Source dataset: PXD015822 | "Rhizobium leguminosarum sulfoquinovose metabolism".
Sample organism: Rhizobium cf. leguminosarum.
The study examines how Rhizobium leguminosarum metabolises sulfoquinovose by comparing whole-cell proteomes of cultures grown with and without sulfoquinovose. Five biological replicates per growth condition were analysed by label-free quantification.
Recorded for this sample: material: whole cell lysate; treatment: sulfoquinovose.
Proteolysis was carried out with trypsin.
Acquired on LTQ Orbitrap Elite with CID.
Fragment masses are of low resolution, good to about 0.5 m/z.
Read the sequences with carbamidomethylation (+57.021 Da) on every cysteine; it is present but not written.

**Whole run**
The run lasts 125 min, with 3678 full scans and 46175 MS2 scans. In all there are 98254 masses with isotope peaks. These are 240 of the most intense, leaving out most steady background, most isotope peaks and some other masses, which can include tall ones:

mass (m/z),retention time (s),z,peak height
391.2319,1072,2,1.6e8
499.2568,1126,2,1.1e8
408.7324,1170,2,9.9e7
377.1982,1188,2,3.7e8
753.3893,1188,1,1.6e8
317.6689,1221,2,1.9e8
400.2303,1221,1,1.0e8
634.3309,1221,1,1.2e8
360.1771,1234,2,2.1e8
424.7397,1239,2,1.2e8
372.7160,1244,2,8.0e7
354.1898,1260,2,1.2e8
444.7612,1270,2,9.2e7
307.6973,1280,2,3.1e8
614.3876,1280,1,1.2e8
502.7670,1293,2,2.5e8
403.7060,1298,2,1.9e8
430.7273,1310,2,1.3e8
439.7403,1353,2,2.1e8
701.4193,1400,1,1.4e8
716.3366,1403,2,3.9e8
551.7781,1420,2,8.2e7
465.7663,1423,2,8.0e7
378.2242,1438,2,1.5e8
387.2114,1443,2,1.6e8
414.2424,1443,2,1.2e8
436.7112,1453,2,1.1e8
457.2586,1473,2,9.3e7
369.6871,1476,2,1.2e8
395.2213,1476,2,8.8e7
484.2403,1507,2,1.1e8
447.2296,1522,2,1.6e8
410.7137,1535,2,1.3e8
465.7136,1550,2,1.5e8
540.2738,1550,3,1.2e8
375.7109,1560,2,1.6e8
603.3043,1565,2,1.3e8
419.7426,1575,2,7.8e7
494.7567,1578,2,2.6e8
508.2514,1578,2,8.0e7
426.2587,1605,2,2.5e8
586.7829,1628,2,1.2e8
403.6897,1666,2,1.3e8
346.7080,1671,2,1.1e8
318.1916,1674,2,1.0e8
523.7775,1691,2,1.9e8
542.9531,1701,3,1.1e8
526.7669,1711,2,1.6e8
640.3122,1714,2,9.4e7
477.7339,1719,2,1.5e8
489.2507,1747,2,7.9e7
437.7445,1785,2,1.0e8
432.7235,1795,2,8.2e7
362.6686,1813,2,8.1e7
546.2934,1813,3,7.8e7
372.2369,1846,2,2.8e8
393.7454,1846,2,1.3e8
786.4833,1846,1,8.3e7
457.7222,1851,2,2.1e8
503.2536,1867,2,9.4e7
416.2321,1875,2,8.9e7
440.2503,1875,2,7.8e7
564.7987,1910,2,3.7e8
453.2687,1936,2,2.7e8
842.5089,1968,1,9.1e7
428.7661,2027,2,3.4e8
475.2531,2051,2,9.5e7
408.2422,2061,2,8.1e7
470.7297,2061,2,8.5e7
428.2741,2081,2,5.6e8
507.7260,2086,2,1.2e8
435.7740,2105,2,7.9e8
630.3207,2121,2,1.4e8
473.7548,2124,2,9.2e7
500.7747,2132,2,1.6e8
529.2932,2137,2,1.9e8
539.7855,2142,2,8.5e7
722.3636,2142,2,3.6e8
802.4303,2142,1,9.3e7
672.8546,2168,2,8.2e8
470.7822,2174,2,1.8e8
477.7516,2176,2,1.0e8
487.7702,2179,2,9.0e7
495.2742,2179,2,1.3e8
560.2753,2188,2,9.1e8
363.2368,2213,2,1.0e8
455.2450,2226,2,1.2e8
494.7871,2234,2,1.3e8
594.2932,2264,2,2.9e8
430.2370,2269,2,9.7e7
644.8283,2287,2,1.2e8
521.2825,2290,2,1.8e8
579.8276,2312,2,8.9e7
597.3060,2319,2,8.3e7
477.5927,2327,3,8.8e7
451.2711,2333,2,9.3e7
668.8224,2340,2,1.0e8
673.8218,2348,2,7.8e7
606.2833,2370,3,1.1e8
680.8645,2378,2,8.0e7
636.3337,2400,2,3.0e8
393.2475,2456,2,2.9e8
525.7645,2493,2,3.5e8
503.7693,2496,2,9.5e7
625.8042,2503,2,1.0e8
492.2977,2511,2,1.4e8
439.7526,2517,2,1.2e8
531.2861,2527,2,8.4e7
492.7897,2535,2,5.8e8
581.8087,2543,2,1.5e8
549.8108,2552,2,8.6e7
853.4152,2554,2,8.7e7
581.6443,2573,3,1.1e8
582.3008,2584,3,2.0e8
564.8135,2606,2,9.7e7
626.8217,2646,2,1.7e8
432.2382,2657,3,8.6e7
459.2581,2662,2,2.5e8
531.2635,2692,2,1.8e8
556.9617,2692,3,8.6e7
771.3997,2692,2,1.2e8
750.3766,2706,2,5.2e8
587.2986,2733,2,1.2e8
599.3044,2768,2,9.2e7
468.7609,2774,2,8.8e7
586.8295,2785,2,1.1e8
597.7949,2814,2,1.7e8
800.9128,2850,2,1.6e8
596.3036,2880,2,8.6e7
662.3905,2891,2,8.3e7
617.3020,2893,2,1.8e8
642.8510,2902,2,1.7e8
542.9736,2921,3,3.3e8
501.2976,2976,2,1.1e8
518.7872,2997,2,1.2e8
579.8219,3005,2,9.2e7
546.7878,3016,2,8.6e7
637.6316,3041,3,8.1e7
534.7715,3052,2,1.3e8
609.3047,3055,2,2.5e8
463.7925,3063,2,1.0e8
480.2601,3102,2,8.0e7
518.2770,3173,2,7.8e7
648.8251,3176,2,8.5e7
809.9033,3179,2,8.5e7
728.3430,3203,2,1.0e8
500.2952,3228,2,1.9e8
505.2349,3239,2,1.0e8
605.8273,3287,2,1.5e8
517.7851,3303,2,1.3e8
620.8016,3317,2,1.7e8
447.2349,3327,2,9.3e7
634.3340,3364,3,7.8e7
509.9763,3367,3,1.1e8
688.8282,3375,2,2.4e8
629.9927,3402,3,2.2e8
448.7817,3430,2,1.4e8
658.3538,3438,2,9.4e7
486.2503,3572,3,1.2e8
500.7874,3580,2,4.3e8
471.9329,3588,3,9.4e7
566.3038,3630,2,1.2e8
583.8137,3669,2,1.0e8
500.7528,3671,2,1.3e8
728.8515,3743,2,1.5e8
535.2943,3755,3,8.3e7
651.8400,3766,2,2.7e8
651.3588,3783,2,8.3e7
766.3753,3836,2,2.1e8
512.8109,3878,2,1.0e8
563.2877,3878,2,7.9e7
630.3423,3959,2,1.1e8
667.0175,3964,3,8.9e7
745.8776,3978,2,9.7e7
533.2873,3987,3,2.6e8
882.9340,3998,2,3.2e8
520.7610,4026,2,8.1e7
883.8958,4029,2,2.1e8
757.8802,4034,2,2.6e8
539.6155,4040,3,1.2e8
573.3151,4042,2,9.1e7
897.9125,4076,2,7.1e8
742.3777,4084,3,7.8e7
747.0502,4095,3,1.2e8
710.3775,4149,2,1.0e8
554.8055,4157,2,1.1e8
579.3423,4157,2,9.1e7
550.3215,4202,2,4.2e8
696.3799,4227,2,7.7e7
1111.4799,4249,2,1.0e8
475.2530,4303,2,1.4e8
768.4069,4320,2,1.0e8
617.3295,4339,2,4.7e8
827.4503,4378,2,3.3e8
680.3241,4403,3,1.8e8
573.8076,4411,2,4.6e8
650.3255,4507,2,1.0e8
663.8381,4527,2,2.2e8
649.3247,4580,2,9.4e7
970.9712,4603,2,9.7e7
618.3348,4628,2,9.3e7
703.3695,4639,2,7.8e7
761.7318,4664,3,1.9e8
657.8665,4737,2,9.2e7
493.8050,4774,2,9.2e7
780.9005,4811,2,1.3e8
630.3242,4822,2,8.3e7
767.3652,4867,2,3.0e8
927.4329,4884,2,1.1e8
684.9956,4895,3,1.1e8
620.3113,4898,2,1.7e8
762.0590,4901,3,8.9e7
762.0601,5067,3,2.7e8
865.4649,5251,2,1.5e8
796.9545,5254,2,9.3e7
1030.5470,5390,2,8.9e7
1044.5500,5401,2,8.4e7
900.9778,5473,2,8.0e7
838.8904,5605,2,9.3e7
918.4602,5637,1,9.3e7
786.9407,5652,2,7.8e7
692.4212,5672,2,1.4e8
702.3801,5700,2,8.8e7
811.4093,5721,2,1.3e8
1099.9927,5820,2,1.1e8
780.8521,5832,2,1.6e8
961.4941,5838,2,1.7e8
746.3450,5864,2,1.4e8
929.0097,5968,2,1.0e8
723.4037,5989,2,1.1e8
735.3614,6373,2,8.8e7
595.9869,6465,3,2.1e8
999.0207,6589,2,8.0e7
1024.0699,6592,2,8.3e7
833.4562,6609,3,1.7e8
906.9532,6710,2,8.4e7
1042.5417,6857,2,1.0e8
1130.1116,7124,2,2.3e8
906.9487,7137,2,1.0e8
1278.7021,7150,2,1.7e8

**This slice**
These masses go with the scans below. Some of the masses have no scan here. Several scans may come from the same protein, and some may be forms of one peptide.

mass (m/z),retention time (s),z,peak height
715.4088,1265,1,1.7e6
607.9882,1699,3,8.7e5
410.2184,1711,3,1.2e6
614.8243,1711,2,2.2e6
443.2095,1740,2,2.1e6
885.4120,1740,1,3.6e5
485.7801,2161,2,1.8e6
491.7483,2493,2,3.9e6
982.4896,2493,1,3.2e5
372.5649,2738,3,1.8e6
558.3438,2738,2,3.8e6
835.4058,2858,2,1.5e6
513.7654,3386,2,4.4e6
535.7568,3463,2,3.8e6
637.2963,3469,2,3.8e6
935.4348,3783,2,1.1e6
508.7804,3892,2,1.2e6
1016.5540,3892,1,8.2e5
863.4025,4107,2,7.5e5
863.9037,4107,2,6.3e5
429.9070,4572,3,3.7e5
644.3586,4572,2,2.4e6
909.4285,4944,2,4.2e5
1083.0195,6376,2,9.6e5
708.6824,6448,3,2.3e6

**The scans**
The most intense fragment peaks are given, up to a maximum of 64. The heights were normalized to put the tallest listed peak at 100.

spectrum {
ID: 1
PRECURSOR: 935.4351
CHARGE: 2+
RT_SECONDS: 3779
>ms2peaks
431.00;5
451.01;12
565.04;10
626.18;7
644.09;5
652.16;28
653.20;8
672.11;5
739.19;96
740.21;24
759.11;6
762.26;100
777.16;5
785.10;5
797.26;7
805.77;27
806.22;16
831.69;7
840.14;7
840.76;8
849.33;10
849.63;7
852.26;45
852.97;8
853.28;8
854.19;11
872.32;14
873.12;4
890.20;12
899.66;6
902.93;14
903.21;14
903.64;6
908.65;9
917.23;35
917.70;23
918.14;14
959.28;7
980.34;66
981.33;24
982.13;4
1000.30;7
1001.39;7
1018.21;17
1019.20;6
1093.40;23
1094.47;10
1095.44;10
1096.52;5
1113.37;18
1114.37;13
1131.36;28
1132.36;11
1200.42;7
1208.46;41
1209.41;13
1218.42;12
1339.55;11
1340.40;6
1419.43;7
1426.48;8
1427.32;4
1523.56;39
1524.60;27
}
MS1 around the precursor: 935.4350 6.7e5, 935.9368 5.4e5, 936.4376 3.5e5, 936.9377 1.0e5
Candidate: ATSSPSMDIQISSNFER
Match confidence: very strong
From: Threonine synthase (A4U53_26190, A0A179BML9, Rhizobium leguminosarum)
Ions assigned: 762.26 -> y13 2+; 739.19 -> y6; 980.34 -> y8; 852.26 -> y7; 1208.46 -> y10; 1523.56 -> y13; 1131.36 -> b11; 652.16 -> y5; 1524.60 -> y13 13C; 805.77 -> y14 2+; 981.33 -> y8 13C; 740.21 -> y6 13C; 1093.40 -> y9; 1113.37 -> b11-H2O; 1018.21 -> b10; 872.32 -> b9-H2O; 1209.41 -> y10 13C; 451.01 -> y3; 890.20 -> b9; 1218.42 -> b12; 1132.36 -> b11 13C; 1339.55 -> y11; 1094.47 -> y9 13C; 849.33 -> y15 2+; 565.04 -> y4; 1426.48 -> y12; 653.20 -> y5 13C; 1200.42 -> b12-H2O; 1419.43 -> b14; 1001.39 -> b10-NH3; 1000.30 -> b10-H2O; 1019.20 -> b10 13C; 1340.40 -> y11 13C; 759.11 -> b8-H2O; 644.09 -> b7-H2O; 777.16 -> b8; 1427.32 -> y12 13C

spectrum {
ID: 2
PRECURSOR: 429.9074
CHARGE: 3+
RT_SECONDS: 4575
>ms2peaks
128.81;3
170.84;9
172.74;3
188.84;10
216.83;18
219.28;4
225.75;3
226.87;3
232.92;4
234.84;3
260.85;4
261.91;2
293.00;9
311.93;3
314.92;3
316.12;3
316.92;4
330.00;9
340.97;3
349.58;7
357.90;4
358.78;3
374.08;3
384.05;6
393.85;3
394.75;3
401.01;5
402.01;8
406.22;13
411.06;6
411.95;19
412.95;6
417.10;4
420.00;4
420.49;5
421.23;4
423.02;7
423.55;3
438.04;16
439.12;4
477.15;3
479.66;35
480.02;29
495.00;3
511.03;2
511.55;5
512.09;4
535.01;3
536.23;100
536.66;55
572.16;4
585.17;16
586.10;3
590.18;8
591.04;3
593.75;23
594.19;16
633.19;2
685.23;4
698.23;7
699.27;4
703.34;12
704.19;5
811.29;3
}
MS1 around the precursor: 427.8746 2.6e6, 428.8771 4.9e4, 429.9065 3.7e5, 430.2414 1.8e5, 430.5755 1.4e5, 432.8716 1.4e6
Candidate: TDIFILFPHGK
Match confidence: very strong
From: Threonine synthase (A4U53_26190, A0A179BML9, Rhizobium leguminosarum)
Ions assigned: 536.23 -> y9 2+; 479.66 -> y8 2+; 593.75 -> y10 2+; 216.83 -> b2; 438.04 -> y4; 585.17 -> y5; 406.22 -> y7 2+; 703.34 -> b6; 330.00 -> b3; 293.00 -> y5 2+; 590.18 -> b5; 698.23 -> y6; 349.58 -> y6 2+; 704.19 -> b6 13C; 439.12 -> y4 13C; 572.16 -> b5-H2O; 699.27 -> y6 13C; 685.23 -> b6-H2O; 811.29 -> y7; 477.15 -> b4; 591.04 -> b5 13C; 586.10 -> y5 13C

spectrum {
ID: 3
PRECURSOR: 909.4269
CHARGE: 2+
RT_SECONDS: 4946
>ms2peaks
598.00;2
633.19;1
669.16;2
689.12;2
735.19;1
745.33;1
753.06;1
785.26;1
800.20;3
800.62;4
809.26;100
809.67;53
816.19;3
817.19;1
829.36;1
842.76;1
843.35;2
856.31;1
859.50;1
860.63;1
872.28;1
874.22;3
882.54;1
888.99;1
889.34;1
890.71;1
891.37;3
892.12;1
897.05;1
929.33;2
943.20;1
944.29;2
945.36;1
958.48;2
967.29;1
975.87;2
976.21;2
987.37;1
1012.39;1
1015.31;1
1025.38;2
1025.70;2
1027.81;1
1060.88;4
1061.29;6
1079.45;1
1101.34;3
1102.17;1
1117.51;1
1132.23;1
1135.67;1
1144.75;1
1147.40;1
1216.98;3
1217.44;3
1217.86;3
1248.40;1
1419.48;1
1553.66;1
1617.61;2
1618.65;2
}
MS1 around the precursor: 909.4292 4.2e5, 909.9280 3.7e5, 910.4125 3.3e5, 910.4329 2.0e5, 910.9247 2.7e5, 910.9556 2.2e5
Candidate: TVPTGNFGDIFAGYCAK
Match confidence: very strong
From: Threonine synthase (A4U53_26190, A0A179BML9, Rhizobium leguminosarum)
Ions assigned: 809.26 -> y15 2+; 816.19 -> y7; 1101.34 -> y10; 800.20 -> y15-H2O 2+; 669.16 -> y6; 929.33 -> y8; 1617.61 -> y15; 1618.65 -> y15 13C; 1102.17 -> y10 13C; 817.19 -> y7 13C

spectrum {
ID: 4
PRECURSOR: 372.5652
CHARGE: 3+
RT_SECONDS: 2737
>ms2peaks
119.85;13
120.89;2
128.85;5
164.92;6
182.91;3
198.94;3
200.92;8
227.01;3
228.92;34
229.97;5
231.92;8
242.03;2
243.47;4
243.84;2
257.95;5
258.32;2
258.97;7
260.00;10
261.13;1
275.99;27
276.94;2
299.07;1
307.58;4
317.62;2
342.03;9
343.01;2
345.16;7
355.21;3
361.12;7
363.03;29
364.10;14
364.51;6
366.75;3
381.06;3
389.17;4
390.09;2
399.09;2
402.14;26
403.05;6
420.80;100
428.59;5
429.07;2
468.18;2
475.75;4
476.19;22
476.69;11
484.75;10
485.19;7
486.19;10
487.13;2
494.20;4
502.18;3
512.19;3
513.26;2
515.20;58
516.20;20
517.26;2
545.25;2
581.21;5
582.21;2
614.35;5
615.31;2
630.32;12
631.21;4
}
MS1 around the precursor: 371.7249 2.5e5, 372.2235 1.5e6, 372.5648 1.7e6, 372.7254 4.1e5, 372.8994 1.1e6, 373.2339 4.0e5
Candidate: FQIIKPELK
Match confidence: very strong
From: Threonine synthase (A4U53_26190, A0A179BML9, Rhizobium leguminosarum)
Ions assigned: 420.80 -> y7 2+; 275.99 -> b2; 119.85 -> imm F; 630.32 -> b5; 484.75 -> y8 2+; 486.19 -> y4; 260.00 -> y2; 361.12 -> a3; 614.35 -> y5; 631.21 -> b5 13C; 502.18 -> b4; 487.13 -> y4 13C; 615.31 -> y5 13C

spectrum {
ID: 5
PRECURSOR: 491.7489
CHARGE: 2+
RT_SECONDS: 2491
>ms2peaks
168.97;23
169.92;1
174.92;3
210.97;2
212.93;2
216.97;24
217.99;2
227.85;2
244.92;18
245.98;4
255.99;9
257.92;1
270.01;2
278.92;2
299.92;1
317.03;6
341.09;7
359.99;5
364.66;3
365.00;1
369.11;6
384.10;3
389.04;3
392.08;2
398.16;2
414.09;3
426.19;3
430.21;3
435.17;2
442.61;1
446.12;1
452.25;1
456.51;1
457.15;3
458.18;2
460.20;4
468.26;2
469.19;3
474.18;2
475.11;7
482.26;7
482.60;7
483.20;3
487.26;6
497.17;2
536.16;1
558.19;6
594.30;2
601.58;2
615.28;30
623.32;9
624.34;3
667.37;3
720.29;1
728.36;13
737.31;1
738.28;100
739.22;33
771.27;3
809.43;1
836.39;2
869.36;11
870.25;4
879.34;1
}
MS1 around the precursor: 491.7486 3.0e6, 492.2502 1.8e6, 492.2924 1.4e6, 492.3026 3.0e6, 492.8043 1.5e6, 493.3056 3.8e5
Candidate: LMDYALEK
Match confidence: very strong
From: Threonine synthase (A4U53_26190, A0A179BML9, Rhizobium leguminosarum)
Ions assigned: 738.28 -> y6; 739.22 -> y6 13C; 216.97 -> a2; 244.92 -> b2; 869.36 -> y7; 623.32 -> y5; 359.99 -> b3; 870.25 -> y7 13C; 460.20 -> y4; 389.04 -> y3; 624.34 -> y5 13C; 435.17 -> y7 2+; 836.39 -> b7

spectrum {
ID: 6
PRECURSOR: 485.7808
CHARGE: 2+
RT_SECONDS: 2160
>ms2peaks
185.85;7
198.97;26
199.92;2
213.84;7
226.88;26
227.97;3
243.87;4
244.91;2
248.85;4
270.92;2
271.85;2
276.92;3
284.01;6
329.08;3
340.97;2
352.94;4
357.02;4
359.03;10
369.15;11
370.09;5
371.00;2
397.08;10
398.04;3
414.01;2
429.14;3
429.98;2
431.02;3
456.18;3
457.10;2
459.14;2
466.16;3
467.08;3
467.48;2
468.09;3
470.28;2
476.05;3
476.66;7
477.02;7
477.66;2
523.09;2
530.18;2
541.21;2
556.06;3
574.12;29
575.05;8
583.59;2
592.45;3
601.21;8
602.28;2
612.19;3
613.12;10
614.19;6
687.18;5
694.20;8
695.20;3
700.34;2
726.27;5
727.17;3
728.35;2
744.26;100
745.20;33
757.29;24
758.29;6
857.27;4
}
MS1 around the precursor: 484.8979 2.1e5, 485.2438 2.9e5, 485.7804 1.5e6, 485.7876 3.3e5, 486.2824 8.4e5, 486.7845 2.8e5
Candidate: IIGISGAPDK
Match confidence: strong
From: Cytochrome c oxidase assembly protein (A4U53_15210, A0A179BXA1, Rhizobium leguminosarum)
Ions assigned: 744.26 -> y8; 745.20 -> y8 13C; 574.12 -> y6; 198.97 -> a2; 226.88 -> b2; 369.15 -> a4; 359.03 -> y3; 397.08 -> b4; 575.05 -> y6 13C; 284.01 -> b3; 687.18 -> y7; 726.27 -> y8-H2O; 857.27 -> y9; 612.19 -> b7; 556.06 -> y6-H2O; 466.16 -> b5-H2O; 398.04 -> b4 13C; 456.18 -> a5; 340.97 -> y3-H2O; 541.21 -> b6

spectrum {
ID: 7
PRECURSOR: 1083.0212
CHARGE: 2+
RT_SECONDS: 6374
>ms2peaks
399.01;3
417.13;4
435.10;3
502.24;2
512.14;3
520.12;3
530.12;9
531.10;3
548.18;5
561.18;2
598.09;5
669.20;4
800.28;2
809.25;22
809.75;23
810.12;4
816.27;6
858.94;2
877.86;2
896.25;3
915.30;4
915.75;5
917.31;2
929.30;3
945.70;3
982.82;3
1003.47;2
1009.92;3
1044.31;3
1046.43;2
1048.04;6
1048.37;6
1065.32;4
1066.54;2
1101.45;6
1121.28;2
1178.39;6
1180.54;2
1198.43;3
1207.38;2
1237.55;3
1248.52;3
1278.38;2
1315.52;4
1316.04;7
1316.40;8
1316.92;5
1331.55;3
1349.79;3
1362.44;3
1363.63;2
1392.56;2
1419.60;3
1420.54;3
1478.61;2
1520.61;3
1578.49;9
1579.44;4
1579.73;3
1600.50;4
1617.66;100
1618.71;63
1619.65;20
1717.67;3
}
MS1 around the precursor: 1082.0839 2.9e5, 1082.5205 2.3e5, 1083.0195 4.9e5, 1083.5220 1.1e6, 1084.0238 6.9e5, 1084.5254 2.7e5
Against scan 3, this peptide measures about 347.19 Da heavier. The peaks in common include scan 3's y6, y7, y8, y10, y15 and y15 2+.
Candidate: ISFTVPTGNFGDIFAGYCAK
Match confidence: very strong
From: Threonine synthase (A4U53_26190, A0A179BML9, Rhizobium leguminosarum)
Ions assigned: 1617.66 -> y15; 1618.71 -> y15 13C; 809.75 -> y15 2+; 530.12 -> b5-H2O; 816.27 -> y7; 1101.45 -> y10; 598.09 -> y5; 548.18 -> b5; 669.20 -> y6; 929.30 -> y8; 1248.52 -> y11; 1331.55 -> b13-H2O; 1420.54 -> y13 13C; 1362.44 -> y12; 1419.60 -> y13; 531.10 -> b5-H2O 13C; 1044.31 -> y9; 1520.61 -> y14; 1046.43 -> b10-H2O; 917.31 -> b9; 1363.63 -> y12 13C; 1478.61 -> b14-H2O; 858.94 -> y16 2+

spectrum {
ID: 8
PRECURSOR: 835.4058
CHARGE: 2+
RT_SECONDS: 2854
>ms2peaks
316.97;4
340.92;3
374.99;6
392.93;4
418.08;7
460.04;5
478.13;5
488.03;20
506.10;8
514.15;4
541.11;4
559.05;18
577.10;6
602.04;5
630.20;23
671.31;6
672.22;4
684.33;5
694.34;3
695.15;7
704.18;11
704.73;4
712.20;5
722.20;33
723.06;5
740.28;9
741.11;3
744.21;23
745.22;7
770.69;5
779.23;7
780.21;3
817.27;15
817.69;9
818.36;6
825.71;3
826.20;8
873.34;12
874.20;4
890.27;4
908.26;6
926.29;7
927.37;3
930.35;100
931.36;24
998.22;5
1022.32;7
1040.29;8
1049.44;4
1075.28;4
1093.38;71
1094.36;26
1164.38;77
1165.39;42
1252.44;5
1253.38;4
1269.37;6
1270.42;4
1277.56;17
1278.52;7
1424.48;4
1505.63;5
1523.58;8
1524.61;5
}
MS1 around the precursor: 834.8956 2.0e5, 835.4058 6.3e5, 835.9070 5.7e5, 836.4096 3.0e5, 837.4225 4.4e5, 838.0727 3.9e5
Candidate: FSGTIAYGENPDTAVK
Match confidence: very strong
From: Cytochrome c oxidase assembly protein (A4U53_15210, A0A179BXA1, Rhizobium leguminosarum)
Ions assigned: 930.35 -> y9; 1164.38 -> y11; 1093.38 -> y10; 1165.39 -> y11 13C; 722.20 -> b7-H2O; 1094.36 -> y10 13C; 931.36 -> y9 13C; 744.21 -> y7; 630.20 -> y6; 488.03 -> b5-H2O; 559.05 -> b6-H2O; 1277.56 -> y12; 873.34 -> y8; 740.28 -> b7; 1523.58 -> b15; 826.20 -> precursor-H2O 2+; 1040.29 -> b10; 506.10 -> b5; 745.22 -> y7 13C; 418.08 -> y4; 1278.52 -> y12 13C; 1022.32 -> b10-H2O; 926.29 -> b9; 779.23 -> b8-H2O; 908.26 -> b9-H2O; 374.99 -> b4-H2O; 577.10 -> b6; 1524.61 -> b15 13C; 478.13 -> a5; 723.06 -> b7-H2O 13C; 1252.44 -> b12; 712.20 -> a7; 874.20 -> y8 13C; 316.97 -> y3; 1253.38 -> b12 13C; 392.93 -> b4; 1424.48 -> b14; 1075.28 -> y10-H2O; 927.37 -> b9 13C; 780.21 -> b8-H2O 13C; 741.11 -> b7 13C

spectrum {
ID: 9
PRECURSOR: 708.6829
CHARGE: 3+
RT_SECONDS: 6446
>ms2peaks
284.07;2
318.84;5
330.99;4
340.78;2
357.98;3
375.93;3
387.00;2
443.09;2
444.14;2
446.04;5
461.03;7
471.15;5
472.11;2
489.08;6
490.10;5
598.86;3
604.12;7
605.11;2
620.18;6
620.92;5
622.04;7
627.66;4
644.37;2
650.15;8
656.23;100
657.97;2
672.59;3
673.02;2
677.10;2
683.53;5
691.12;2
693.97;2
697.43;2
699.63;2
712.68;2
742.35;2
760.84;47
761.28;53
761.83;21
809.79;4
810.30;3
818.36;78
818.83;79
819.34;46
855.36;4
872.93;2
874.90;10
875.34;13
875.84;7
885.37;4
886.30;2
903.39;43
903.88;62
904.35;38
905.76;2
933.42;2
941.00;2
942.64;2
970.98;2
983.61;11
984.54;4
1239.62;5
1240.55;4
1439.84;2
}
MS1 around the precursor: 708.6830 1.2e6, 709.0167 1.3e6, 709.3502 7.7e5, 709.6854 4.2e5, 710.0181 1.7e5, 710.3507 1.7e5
Candidate: SACGIDPALPTWLADLMHR
Match confidence: very strong
From: Threonine synthase (A4U53_26190, A0A179BML9, Rhizobium leguminosarum)
Ions assigned: 656.23 -> y17 3+; 818.83 -> y14 2+; 903.88 -> y16 2+; 761.28 -> y13 2+; 875.34 -> y15 2+; 983.61 -> y17 2+; 650.15 -> y17-H2O 3+; 604.12 -> b6; 620.18 -> y10 2+; 489.08 -> b5; 318.84 -> b3; 471.15 -> b5-H2O; 1239.62 -> y10; 1240.55 -> y10 13C; 855.36 -> y7; 885.37 -> b9; 357.98 -> b4-H2O; 375.93 -> b4; 677.10 -> y11 2+; 605.11 -> b6 13C; 886.30 -> b9 13C; 472.11 -> b5-H2O 13C

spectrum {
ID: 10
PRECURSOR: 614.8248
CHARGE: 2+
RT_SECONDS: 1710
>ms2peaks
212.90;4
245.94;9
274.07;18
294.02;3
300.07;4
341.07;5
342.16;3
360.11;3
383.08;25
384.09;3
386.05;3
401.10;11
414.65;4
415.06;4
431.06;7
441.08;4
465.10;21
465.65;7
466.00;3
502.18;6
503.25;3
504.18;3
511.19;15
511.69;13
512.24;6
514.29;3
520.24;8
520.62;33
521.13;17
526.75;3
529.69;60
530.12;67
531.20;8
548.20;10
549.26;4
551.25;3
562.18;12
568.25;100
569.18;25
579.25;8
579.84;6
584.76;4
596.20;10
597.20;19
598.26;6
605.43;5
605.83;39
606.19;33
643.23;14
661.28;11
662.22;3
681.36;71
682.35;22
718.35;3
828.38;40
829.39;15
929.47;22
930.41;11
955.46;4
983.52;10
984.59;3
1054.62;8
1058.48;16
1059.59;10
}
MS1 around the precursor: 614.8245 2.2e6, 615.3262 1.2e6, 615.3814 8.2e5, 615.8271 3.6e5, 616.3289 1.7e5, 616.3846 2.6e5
Candidate: AVETFIGQHAR
Match confidence: very strong
From: Threonine synthase (A4U53_26190, A0A179BML9, Rhizobium leguminosarum)
Ions assigned: 568.25 -> y5; 681.36 -> y6; 529.69 -> y9 2+; 828.38 -> y7; 605.83 -> precursor-H2O 2+; 569.18 -> y5 13C; 383.08 -> y3 or b4-H2O; 929.47 -> y8; 682.35 -> y6 13C; 465.10 -> y8 2+; 1058.48 -> y9; 511.19 -> y4; 643.23 -> b6-H2O; 661.28 -> b6; 930.41 -> y8 13C; 401.10 -> b4; 1059.59 -> y9 13C; 983.52 -> b9; 548.20 -> b5; 1054.62 -> b10; 579.25 -> y10 2+; 520.24 -> a5; 300.07 -> b3; 955.46 -> a9; 414.65 -> y7 2+; 549.26 -> b5 13C; 551.25 -> y5-NH3; 662.22 -> b6 13C; 718.35 -> b7; 984.59 -> b9 13C

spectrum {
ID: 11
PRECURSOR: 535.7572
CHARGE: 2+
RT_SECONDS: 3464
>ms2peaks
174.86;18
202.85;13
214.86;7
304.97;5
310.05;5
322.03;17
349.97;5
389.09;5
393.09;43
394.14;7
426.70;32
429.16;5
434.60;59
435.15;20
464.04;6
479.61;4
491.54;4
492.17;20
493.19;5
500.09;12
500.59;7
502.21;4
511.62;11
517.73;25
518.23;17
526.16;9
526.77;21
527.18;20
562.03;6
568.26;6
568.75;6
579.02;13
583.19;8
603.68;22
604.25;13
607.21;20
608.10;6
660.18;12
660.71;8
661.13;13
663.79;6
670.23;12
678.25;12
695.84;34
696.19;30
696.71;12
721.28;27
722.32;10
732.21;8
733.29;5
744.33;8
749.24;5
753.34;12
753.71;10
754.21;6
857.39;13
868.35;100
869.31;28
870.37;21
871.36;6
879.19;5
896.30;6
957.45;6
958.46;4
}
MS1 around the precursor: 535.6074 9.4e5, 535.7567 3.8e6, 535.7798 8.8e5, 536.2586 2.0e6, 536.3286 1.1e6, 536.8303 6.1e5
Candidate: AMFNDVAFR
Match confidence: very strong
From: Threonine synthase (A4U53_26190, A0A179BML9, Rhizobium leguminosarum)
Ions assigned: 868.35 -> y7; 434.60 -> y7 2+; 393.09 -> y3; 869.31 -> y7 13C; 721.28 -> y6; 526.77 -> precursor-H2O 2+; 492.17 -> y4; 607.21 -> y5; 174.86 -> y1 or a2; 322.03 -> y2 or a3; 202.85 -> b2; 661.13 -> b6-NH3; 579.02 -> b5; 500.09 -> y8 2+; 678.25 -> b6; 660.18 -> b6-H2O; 722.32 -> y6 13C; 732.21 -> b7-NH3; 394.14 -> y3 13C; 608.10 -> y5 13C; 464.04 -> b4; 562.03 -> b5-NH3; 896.30 -> b8; 304.97 -> y2-NH3; 749.24 -> b7; 879.19 -> b8-NH3; 349.97 -> b3; 493.19 -> y4 13C; 733.29 -> b7-NH3 13C

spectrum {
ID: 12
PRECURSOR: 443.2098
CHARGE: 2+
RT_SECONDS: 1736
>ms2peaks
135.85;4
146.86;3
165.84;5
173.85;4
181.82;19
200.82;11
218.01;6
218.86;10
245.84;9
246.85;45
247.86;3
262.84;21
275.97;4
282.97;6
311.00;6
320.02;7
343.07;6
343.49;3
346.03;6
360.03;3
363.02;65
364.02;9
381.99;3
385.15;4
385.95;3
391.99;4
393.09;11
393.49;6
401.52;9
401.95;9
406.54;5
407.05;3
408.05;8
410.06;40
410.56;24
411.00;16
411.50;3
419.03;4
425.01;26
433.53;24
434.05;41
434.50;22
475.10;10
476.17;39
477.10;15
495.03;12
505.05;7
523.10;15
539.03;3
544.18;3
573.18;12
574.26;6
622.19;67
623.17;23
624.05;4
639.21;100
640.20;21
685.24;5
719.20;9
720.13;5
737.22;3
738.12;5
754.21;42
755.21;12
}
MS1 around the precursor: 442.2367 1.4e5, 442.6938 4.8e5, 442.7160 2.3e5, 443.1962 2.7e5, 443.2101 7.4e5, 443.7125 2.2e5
Candidate: MDYISTR
Match confidence: very strong
From: a variant or close relative of Threonine synthase (A4U53_26190, A0A179BML9, Rhizobium leguminosarum)
Ions assigned: 639.21 -> y5; 622.19 -> y5-NH3; 363.02 -> y3; 246.85 -> b2; 754.21 -> y6; 434.05 -> precursor-H2O 2+; 410.06 -> b3; 476.17 -> y4; 623.17 -> y5-NH3 13C; 640.20 -> y5 13C; 477.10 -> y4 13C; 523.10 -> b4; 755.21 -> y6 13C; 364.02 -> y3 13C; 320.02 -> y5 2+; 505.05 -> b4-H2O; 346.03 -> y3-NH3; 275.97 -> y2; 391.99 -> b3-H2O; 737.22 -> y6-NH3; 381.99 -> a3

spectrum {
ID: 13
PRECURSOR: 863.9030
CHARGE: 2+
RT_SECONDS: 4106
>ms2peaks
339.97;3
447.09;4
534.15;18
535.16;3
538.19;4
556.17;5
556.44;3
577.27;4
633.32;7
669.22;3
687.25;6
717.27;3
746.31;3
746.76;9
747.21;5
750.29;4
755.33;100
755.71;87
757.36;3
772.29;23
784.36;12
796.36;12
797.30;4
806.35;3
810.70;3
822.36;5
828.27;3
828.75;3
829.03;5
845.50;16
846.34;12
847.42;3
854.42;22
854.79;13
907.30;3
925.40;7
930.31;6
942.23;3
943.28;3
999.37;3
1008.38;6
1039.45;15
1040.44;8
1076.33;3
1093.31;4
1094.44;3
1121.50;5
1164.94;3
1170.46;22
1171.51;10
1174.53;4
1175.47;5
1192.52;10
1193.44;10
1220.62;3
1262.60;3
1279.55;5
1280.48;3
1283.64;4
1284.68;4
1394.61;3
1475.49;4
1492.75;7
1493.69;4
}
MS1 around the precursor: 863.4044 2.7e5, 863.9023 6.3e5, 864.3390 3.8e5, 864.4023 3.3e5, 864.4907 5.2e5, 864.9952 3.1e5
Candidate: DTPEIMNEYVSNVSK as its M+1 isotope
Match confidence: very strong
From: Cytochrome c oxidase assembly protein (A4U53_15210, A0A179BXA1, Rhizobium leguminosarum)
Ions assigned: 755.33 -> y13 2+; 854.42 -> precursor-H2O 2+; 1170.46 -> y10; 534.15 -> y5; 1039.45 -> y9; 796.36 -> y7; 784.36 -> b7-NH3; 1192.52 -> b10; 1171.51 -> y10 13C; 1193.44 -> b10 13C; 1040.44 -> y9 13C; 633.32 -> y6; 925.40 -> y8; 687.25 -> b6; 930.31 -> b8; 1279.55 -> b11; 1175.47 -> b10-NH3; 556.17 -> b5; 1093.31 -> b9; 447.09 -> y4; 797.30 -> y7 13C; 1283.64 -> y11; 1284.68 -> y11 13C; 1174.53 -> b10-H2O; 1475.49 -> b13-NH3; 538.19 -> b5-H2O; 535.16 -> y5 13C; 907.30 -> y8-H2O; 1394.61 -> y12-H2O; 1280.48 -> b11 13C; 1094.44 -> b9 13C; 1076.33 -> b9-NH3; 669.22 -> b6-H2O

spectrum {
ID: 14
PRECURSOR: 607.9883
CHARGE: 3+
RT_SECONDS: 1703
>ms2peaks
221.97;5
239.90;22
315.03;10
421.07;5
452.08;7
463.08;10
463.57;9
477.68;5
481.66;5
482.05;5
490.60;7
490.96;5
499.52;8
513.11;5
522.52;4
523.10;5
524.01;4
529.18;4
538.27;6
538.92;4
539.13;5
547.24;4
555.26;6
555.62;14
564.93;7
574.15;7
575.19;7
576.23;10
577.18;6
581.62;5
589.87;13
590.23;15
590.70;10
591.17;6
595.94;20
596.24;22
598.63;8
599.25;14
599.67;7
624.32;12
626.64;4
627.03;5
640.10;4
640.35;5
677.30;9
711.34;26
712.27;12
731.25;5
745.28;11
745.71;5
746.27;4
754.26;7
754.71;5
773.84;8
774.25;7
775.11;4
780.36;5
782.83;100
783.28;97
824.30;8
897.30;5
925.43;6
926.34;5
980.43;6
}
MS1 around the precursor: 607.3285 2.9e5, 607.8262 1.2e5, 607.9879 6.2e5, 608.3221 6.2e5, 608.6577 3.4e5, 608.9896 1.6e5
Candidate: EKPNTPMVTLSTAHPAK
Match confidence: very strong
From: Threonine synthase (A4U53_26190, A0A179BML9, Rhizobium leguminosarum)
Ions assigned: 782.83 -> y15 2+; 711.34 -> y7; 624.32 -> y6; 712.27 -> y7 13C; 745.28 -> b14-H2O 2+; 463.08 -> y9 2+; 315.03 -> y3; 773.84 -> y15-H2O 2+; 824.30 -> y8; 754.26 -> b14 2+; 925.43 -> y9; 523.10 -> y5; 897.30 -> b8

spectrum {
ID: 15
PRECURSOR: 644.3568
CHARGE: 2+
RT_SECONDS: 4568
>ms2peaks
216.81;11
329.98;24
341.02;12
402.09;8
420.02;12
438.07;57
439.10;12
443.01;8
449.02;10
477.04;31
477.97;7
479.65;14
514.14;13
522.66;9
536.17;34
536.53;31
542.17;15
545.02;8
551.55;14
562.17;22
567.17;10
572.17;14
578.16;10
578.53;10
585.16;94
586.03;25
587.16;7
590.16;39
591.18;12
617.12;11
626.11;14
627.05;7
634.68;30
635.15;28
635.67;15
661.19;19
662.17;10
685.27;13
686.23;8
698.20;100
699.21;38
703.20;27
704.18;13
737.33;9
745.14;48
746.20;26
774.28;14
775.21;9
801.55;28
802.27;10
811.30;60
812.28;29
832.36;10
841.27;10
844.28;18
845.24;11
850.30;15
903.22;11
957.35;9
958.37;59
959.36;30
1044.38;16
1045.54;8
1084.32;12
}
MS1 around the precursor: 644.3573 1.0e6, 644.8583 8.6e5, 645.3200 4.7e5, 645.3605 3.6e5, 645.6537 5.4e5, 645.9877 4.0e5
Same neutral mass as scan 2, in a different charge state and at about the same time. Recurring here: scan 2's b5, b6, y4, y5, y6, y7, y8 2+ and y9 2+.
Candidate: TDIFILFPHGK
Match confidence: very strong
From: Threonine synthase (A4U53_26190, A0A179BML9, Rhizobium leguminosarum)
Ions assigned: 698.20 -> y6; 585.16 -> y5; 811.30 -> y7; 958.37 -> y8; 438.07 -> y4; 590.16 -> b5; 699.21 -> y6 13C; 536.17 -> y9 2+; 477.04 -> b4; 959.36 -> y8 13C; 812.28 -> y7 13C; 635.15 -> precursor-H2O 2+; 703.20 -> b6; 586.03 -> y5 13C; 329.98 -> b3; 562.17 -> a5 or b10-H2O 2+; 850.30 -> b7; 479.65 -> y8 2+; 572.17 -> b5-H2O; 704.18 -> b6 13C; 685.27 -> b6-H2O; 591.18 -> b5 13C; 420.02 -> y4-H2O; 439.10 -> y4 13C; 1084.32 -> b9; 341.02 -> y3; 216.81 -> b2; 449.02 -> a4; 832.36 -> b7-H2O; 477.97 -> b4 13C

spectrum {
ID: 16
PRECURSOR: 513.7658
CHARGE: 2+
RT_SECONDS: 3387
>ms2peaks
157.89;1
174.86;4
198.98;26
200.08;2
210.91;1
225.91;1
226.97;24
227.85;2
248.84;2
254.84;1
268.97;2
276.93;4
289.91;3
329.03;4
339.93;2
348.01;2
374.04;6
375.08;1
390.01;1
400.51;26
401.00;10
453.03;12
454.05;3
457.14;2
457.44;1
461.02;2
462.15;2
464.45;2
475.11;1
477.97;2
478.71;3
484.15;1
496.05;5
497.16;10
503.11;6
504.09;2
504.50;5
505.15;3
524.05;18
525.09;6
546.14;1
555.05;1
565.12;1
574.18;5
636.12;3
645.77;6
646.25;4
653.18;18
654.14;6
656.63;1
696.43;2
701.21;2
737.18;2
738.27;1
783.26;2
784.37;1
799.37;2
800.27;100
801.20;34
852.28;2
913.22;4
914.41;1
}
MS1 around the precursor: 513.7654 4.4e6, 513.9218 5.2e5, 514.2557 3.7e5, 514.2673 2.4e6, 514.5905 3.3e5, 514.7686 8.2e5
Candidate: LLFEAYDR
Match confidence: very strong
From: Threonine synthase (A4U53_26190, A0A179BML9, Rhizobium leguminosarum)
Ions assigned: 800.27 -> y6; 801.20 -> y6 13C; 198.98 -> a2; 400.51 -> y6 2+; 226.97 -> b2; 524.05 -> y4; 653.18 -> y5; 453.03 -> y3; 374.04 -> b3; 503.11 -> b4; 654.14 -> y5 13C; 525.09 -> y4 13C; 574.18 -> b5; 504.50 -> precursor-H2O 2+; 174.86 -> y1; 913.22 -> y7; 454.05 -> y3 13C; 289.91 -> y2; 636.12 -> y5-NH3; 737.18 -> b6; 457.14 -> y7 2+; 504.09 -> b4 13C; 914.41 -> y7 13C; 375.08 -> b3 13C; 738.27 -> b6 13C

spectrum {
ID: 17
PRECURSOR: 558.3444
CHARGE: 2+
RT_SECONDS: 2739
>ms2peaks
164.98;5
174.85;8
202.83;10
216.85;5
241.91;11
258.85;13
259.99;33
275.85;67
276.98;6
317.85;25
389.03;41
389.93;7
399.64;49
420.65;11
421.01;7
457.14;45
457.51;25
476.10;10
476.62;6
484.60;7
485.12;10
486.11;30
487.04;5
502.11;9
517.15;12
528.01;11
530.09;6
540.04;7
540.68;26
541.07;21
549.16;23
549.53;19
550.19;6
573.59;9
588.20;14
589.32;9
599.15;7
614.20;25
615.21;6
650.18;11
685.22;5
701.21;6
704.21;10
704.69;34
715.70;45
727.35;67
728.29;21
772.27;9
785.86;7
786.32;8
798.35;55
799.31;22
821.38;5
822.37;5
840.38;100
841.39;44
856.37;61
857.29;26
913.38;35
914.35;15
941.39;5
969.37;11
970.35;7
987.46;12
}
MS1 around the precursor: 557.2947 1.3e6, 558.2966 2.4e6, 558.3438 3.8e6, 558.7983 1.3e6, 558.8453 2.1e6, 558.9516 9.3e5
The same neutral mass as scan 4, in a different charge state and at about the same time. Recurring here: that scan's b2, b4, y2, y4, y5, y7 2+ and y8 2+.
Candidate: FQIIKPELK
Match confidence: very strong
From: Threonine synthase (A4U53_26190, A0A179BML9, Rhizobium leguminosarum)
Ions assigned: 840.38 -> y7; 727.35 -> y6; 275.85 -> b2; 856.37 -> b7; 841.39 -> y7 13C; 389.03 -> y3 or b3; 259.99 -> y2; 486.11 -> y4; 857.29 -> b7 13C; 614.20 -> y5; 549.16 -> precursor-H2O 2+; 728.29 -> y6 13C; 258.85 -> b2-NH3; 420.65 -> y7 2+; 969.37 -> b8; 502.11 -> b4; 484.60 -> y8 2+; 970.35 -> b8 13C; 615.21 -> y5 13C; 822.37 -> y7-H2O; 487.04 -> y4 13C; 941.39 -> a8

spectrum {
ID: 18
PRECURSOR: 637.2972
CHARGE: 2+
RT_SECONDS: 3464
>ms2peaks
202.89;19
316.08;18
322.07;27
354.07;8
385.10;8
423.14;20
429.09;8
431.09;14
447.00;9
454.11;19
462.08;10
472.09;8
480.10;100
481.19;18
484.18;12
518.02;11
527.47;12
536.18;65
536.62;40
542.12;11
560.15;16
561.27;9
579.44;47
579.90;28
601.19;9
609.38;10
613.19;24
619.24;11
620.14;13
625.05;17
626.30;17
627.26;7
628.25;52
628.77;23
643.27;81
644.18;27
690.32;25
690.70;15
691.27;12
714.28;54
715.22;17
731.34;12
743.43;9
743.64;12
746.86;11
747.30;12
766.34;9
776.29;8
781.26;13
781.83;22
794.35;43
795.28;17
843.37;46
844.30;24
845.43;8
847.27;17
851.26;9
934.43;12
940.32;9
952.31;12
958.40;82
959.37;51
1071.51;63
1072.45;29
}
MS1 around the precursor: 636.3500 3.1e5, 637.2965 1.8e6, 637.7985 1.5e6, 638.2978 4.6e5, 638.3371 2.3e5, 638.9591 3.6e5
Candidate: AMIDEAYGTFR
Match confidence: very strong
From: Threonine synthase (A4U53_26190, A0A179BML9, Rhizobium leguminosarum)
Ions assigned: 480.10 -> y4; 958.40 -> y8; 643.27 -> y5; 536.18 -> y9 2+; 1071.51 -> y9; 714.28 -> y6; 628.25 -> precursor-H2O 2+; 959.37 -> y8 13C; 843.37 -> y7; 794.35 -> b7; 1072.45 -> y9 13C; 644.18 -> y5 13C; 322.07 -> y2; 844.30 -> y7 13C; 613.19 -> b6-H2O; 423.14 -> y3; 202.89 -> b2; 316.08 -> b3; 481.19 -> y4 13C; 715.22 -> y6 13C; 795.28 -> b7 13C; 560.15 -> b5; 431.09 -> b4; 952.31 -> b9; 542.12 -> b5-H2O; 940.32 -> y8-H2O; 851.26 -> b8; 776.29 -> b7-H2O

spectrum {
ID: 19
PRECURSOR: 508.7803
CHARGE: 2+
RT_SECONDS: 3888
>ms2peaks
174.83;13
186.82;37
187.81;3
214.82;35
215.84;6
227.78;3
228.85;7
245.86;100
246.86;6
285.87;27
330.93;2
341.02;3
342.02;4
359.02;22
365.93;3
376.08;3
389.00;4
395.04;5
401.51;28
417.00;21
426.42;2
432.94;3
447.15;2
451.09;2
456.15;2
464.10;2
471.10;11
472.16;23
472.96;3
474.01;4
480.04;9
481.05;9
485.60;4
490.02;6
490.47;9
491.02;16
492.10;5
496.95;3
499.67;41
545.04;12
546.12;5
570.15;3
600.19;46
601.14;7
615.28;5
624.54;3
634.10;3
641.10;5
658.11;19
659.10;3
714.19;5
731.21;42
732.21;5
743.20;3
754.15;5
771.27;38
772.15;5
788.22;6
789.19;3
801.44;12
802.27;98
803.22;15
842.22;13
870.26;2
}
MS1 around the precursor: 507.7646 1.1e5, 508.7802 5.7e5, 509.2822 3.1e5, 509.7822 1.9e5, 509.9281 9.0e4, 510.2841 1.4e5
Candidate: DVAMQLLAR
Match confidence: very strong
From: Threonine synthase (A4U53_26190, A0A179BML9, Rhizobium leguminosarum)
Ions assigned: 245.86 -> y2; 802.27 -> y7; 600.19 -> y5; 731.21 -> y6; 499.67 -> precursor-H2O 2+; 771.27 -> b7; 186.82 -> a2; 214.82 -> b2; 401.51 -> y7 2+; 285.87 -> b3; 472.16 -> y4; 359.02 -> y3; 417.00 -> b4; 658.11 -> b6; 803.22 -> y7 13C; 174.83 -> y1; 842.22 -> b8; 545.04 -> b5; 601.14 -> y5 13C; 754.15 -> b7-NH3; 641.10 -> b6-NH3; 546.12 -> b5 13C; 772.15 -> b7 13C; 732.21 -> y6 13C; 714.19 -> y6-NH3; 342.02 -> y3-NH3; 389.00 -> a4; 659.10 -> b6 13C; 472.96 -> y4 13C; 341.02 -> y3-H2O; 743.20 -> a7; 451.09 -> y8 2+

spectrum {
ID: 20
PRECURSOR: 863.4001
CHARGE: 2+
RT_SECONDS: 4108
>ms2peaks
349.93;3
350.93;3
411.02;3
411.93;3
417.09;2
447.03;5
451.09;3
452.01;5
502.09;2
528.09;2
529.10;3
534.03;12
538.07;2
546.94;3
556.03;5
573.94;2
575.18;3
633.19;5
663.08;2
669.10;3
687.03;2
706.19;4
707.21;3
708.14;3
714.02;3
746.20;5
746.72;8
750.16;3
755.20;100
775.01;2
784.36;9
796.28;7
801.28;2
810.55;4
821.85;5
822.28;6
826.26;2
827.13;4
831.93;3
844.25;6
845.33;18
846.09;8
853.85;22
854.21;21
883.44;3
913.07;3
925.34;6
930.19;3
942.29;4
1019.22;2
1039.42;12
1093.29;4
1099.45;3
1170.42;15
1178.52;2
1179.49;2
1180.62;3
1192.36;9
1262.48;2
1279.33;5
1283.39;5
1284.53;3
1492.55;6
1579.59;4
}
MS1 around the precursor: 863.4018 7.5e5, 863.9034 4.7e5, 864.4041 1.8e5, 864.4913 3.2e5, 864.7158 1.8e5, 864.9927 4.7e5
Candidate: DTPEIMNEYVSNVSK
Match confidence: very strong
From: Cytochrome c oxidase assembly protein (A4U53_15210, A0A179BXA1, Rhizobium leguminosarum)
Ions assigned: 755.20 -> y13 2+; 854.21 -> precursor-H2O 2+; 1170.42 -> y10; 1039.42 -> y9; 534.03 -> y5; 784.36 -> b7-NH3; 1192.36 -> b10; 796.28 -> y7; 925.34 -> y8; 447.03 -> y4; 1279.33 -> b11; 1283.39 -> y11; 633.19 -> y6; 556.03 -> b5; 1579.59 -> b14; 1093.29 -> b9; 669.10 -> b6-H2O; 913.07 -> b8-NH3; 930.19 -> b8; 1284.53 -> y11 13C; 1262.48 -> b11-NH3; 538.07 -> b5-H2O; 528.09 -> a5; 687.03 -> b6; 801.28 -> b7

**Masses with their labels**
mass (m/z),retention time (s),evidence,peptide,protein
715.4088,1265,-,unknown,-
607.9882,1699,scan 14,EKPNTPMVTLSTAHPAK,Threonine synthase (A0A179BML9)
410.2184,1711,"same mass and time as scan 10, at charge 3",AVETFIGQHAR,Threonine synthase (A0A179BML9)
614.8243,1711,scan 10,AVETFIGQHAR,Threonine synthase (A0A179BML9)
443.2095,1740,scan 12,MDYISTR,a variant or close relative of Threonine synthase (A0A179BML9)
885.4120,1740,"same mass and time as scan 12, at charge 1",MDYISTR,a variant or close relative of Threonine synthase (A0A179BML9)
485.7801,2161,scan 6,IIGISGAPDK,Cytochrome c oxidase assembly protein (A0A179BXA1)
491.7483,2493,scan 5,LMDYALEK,Threonine synthase (A0A179BML9)
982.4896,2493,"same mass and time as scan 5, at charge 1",LMDYALEK,Threonine synthase (A0A179BML9)
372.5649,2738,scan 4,FQIIKPELK,Threonine synthase (A0A179BML9)
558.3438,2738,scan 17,FQIIKPELK,Threonine synthase (A0A179BML9)
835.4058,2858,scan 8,FSGTIAYGENPDTAVK,Cytochrome c oxidase assembly protein (A0A179BXA1)
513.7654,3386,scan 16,LLFEAYDR,Threonine synthase (A0A179BML9)
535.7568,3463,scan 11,AMFNDVAFR,Threonine synthase (A0A179BML9)
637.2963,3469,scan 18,AMIDEAYGTFR,Threonine synthase (A0A179BML9)
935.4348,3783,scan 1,ATSSPSMDIQISSNFER,Threonine synthase (A0A179BML9)
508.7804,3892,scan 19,DVAMQLLAR,Threonine synthase (A0A179BML9)
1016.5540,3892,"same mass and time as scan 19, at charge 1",DVAMQLLAR,Threonine synthase (A0A179BML9)
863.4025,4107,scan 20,DTPEIMNEYVSNVSK,Cytochrome c oxidase assembly protein (A0A179BXA1)
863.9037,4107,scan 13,DTPEIMNEYVSNVSK as its M+1 isotope,Cytochrome c oxidase assembly protein (A0A179BXA1)
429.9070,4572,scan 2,TDIFILFPHGK,Threonine synthase (A0A179BML9)
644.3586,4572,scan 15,TDIFILFPHGK,Threonine synthase (A0A179BML9)
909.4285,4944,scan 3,TVPTGNFGDIFAGYCAK,Threonine synthase (A0A179BML9)
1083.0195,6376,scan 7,ISFTVPTGNFGDIFAGYCAK,Threonine synthase (A0A179BML9)
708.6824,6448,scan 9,SACGIDPALPTWLADLMHR,Threonine synthase (A0A179BML9)

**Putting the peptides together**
- Scans 1, 2, 3, 4, 5, 7, 9, 10, 11, 12, 14, 15, 16, 17, 18 and 19: 14 peptides of Threonine synthase (A4U53_26190, A0A179BML9, Rhizobium leguminosarum) or of its close relatives.
- Scans 6, 8, 13 and 20: 3 peptides of Cytochrome c oxidase assembly protein (A4U53_15210, A0A179BXA1, Rhizobium leguminosarum). These scans cover residues 108-122, 124-133 and 176-191 of its 200 residues.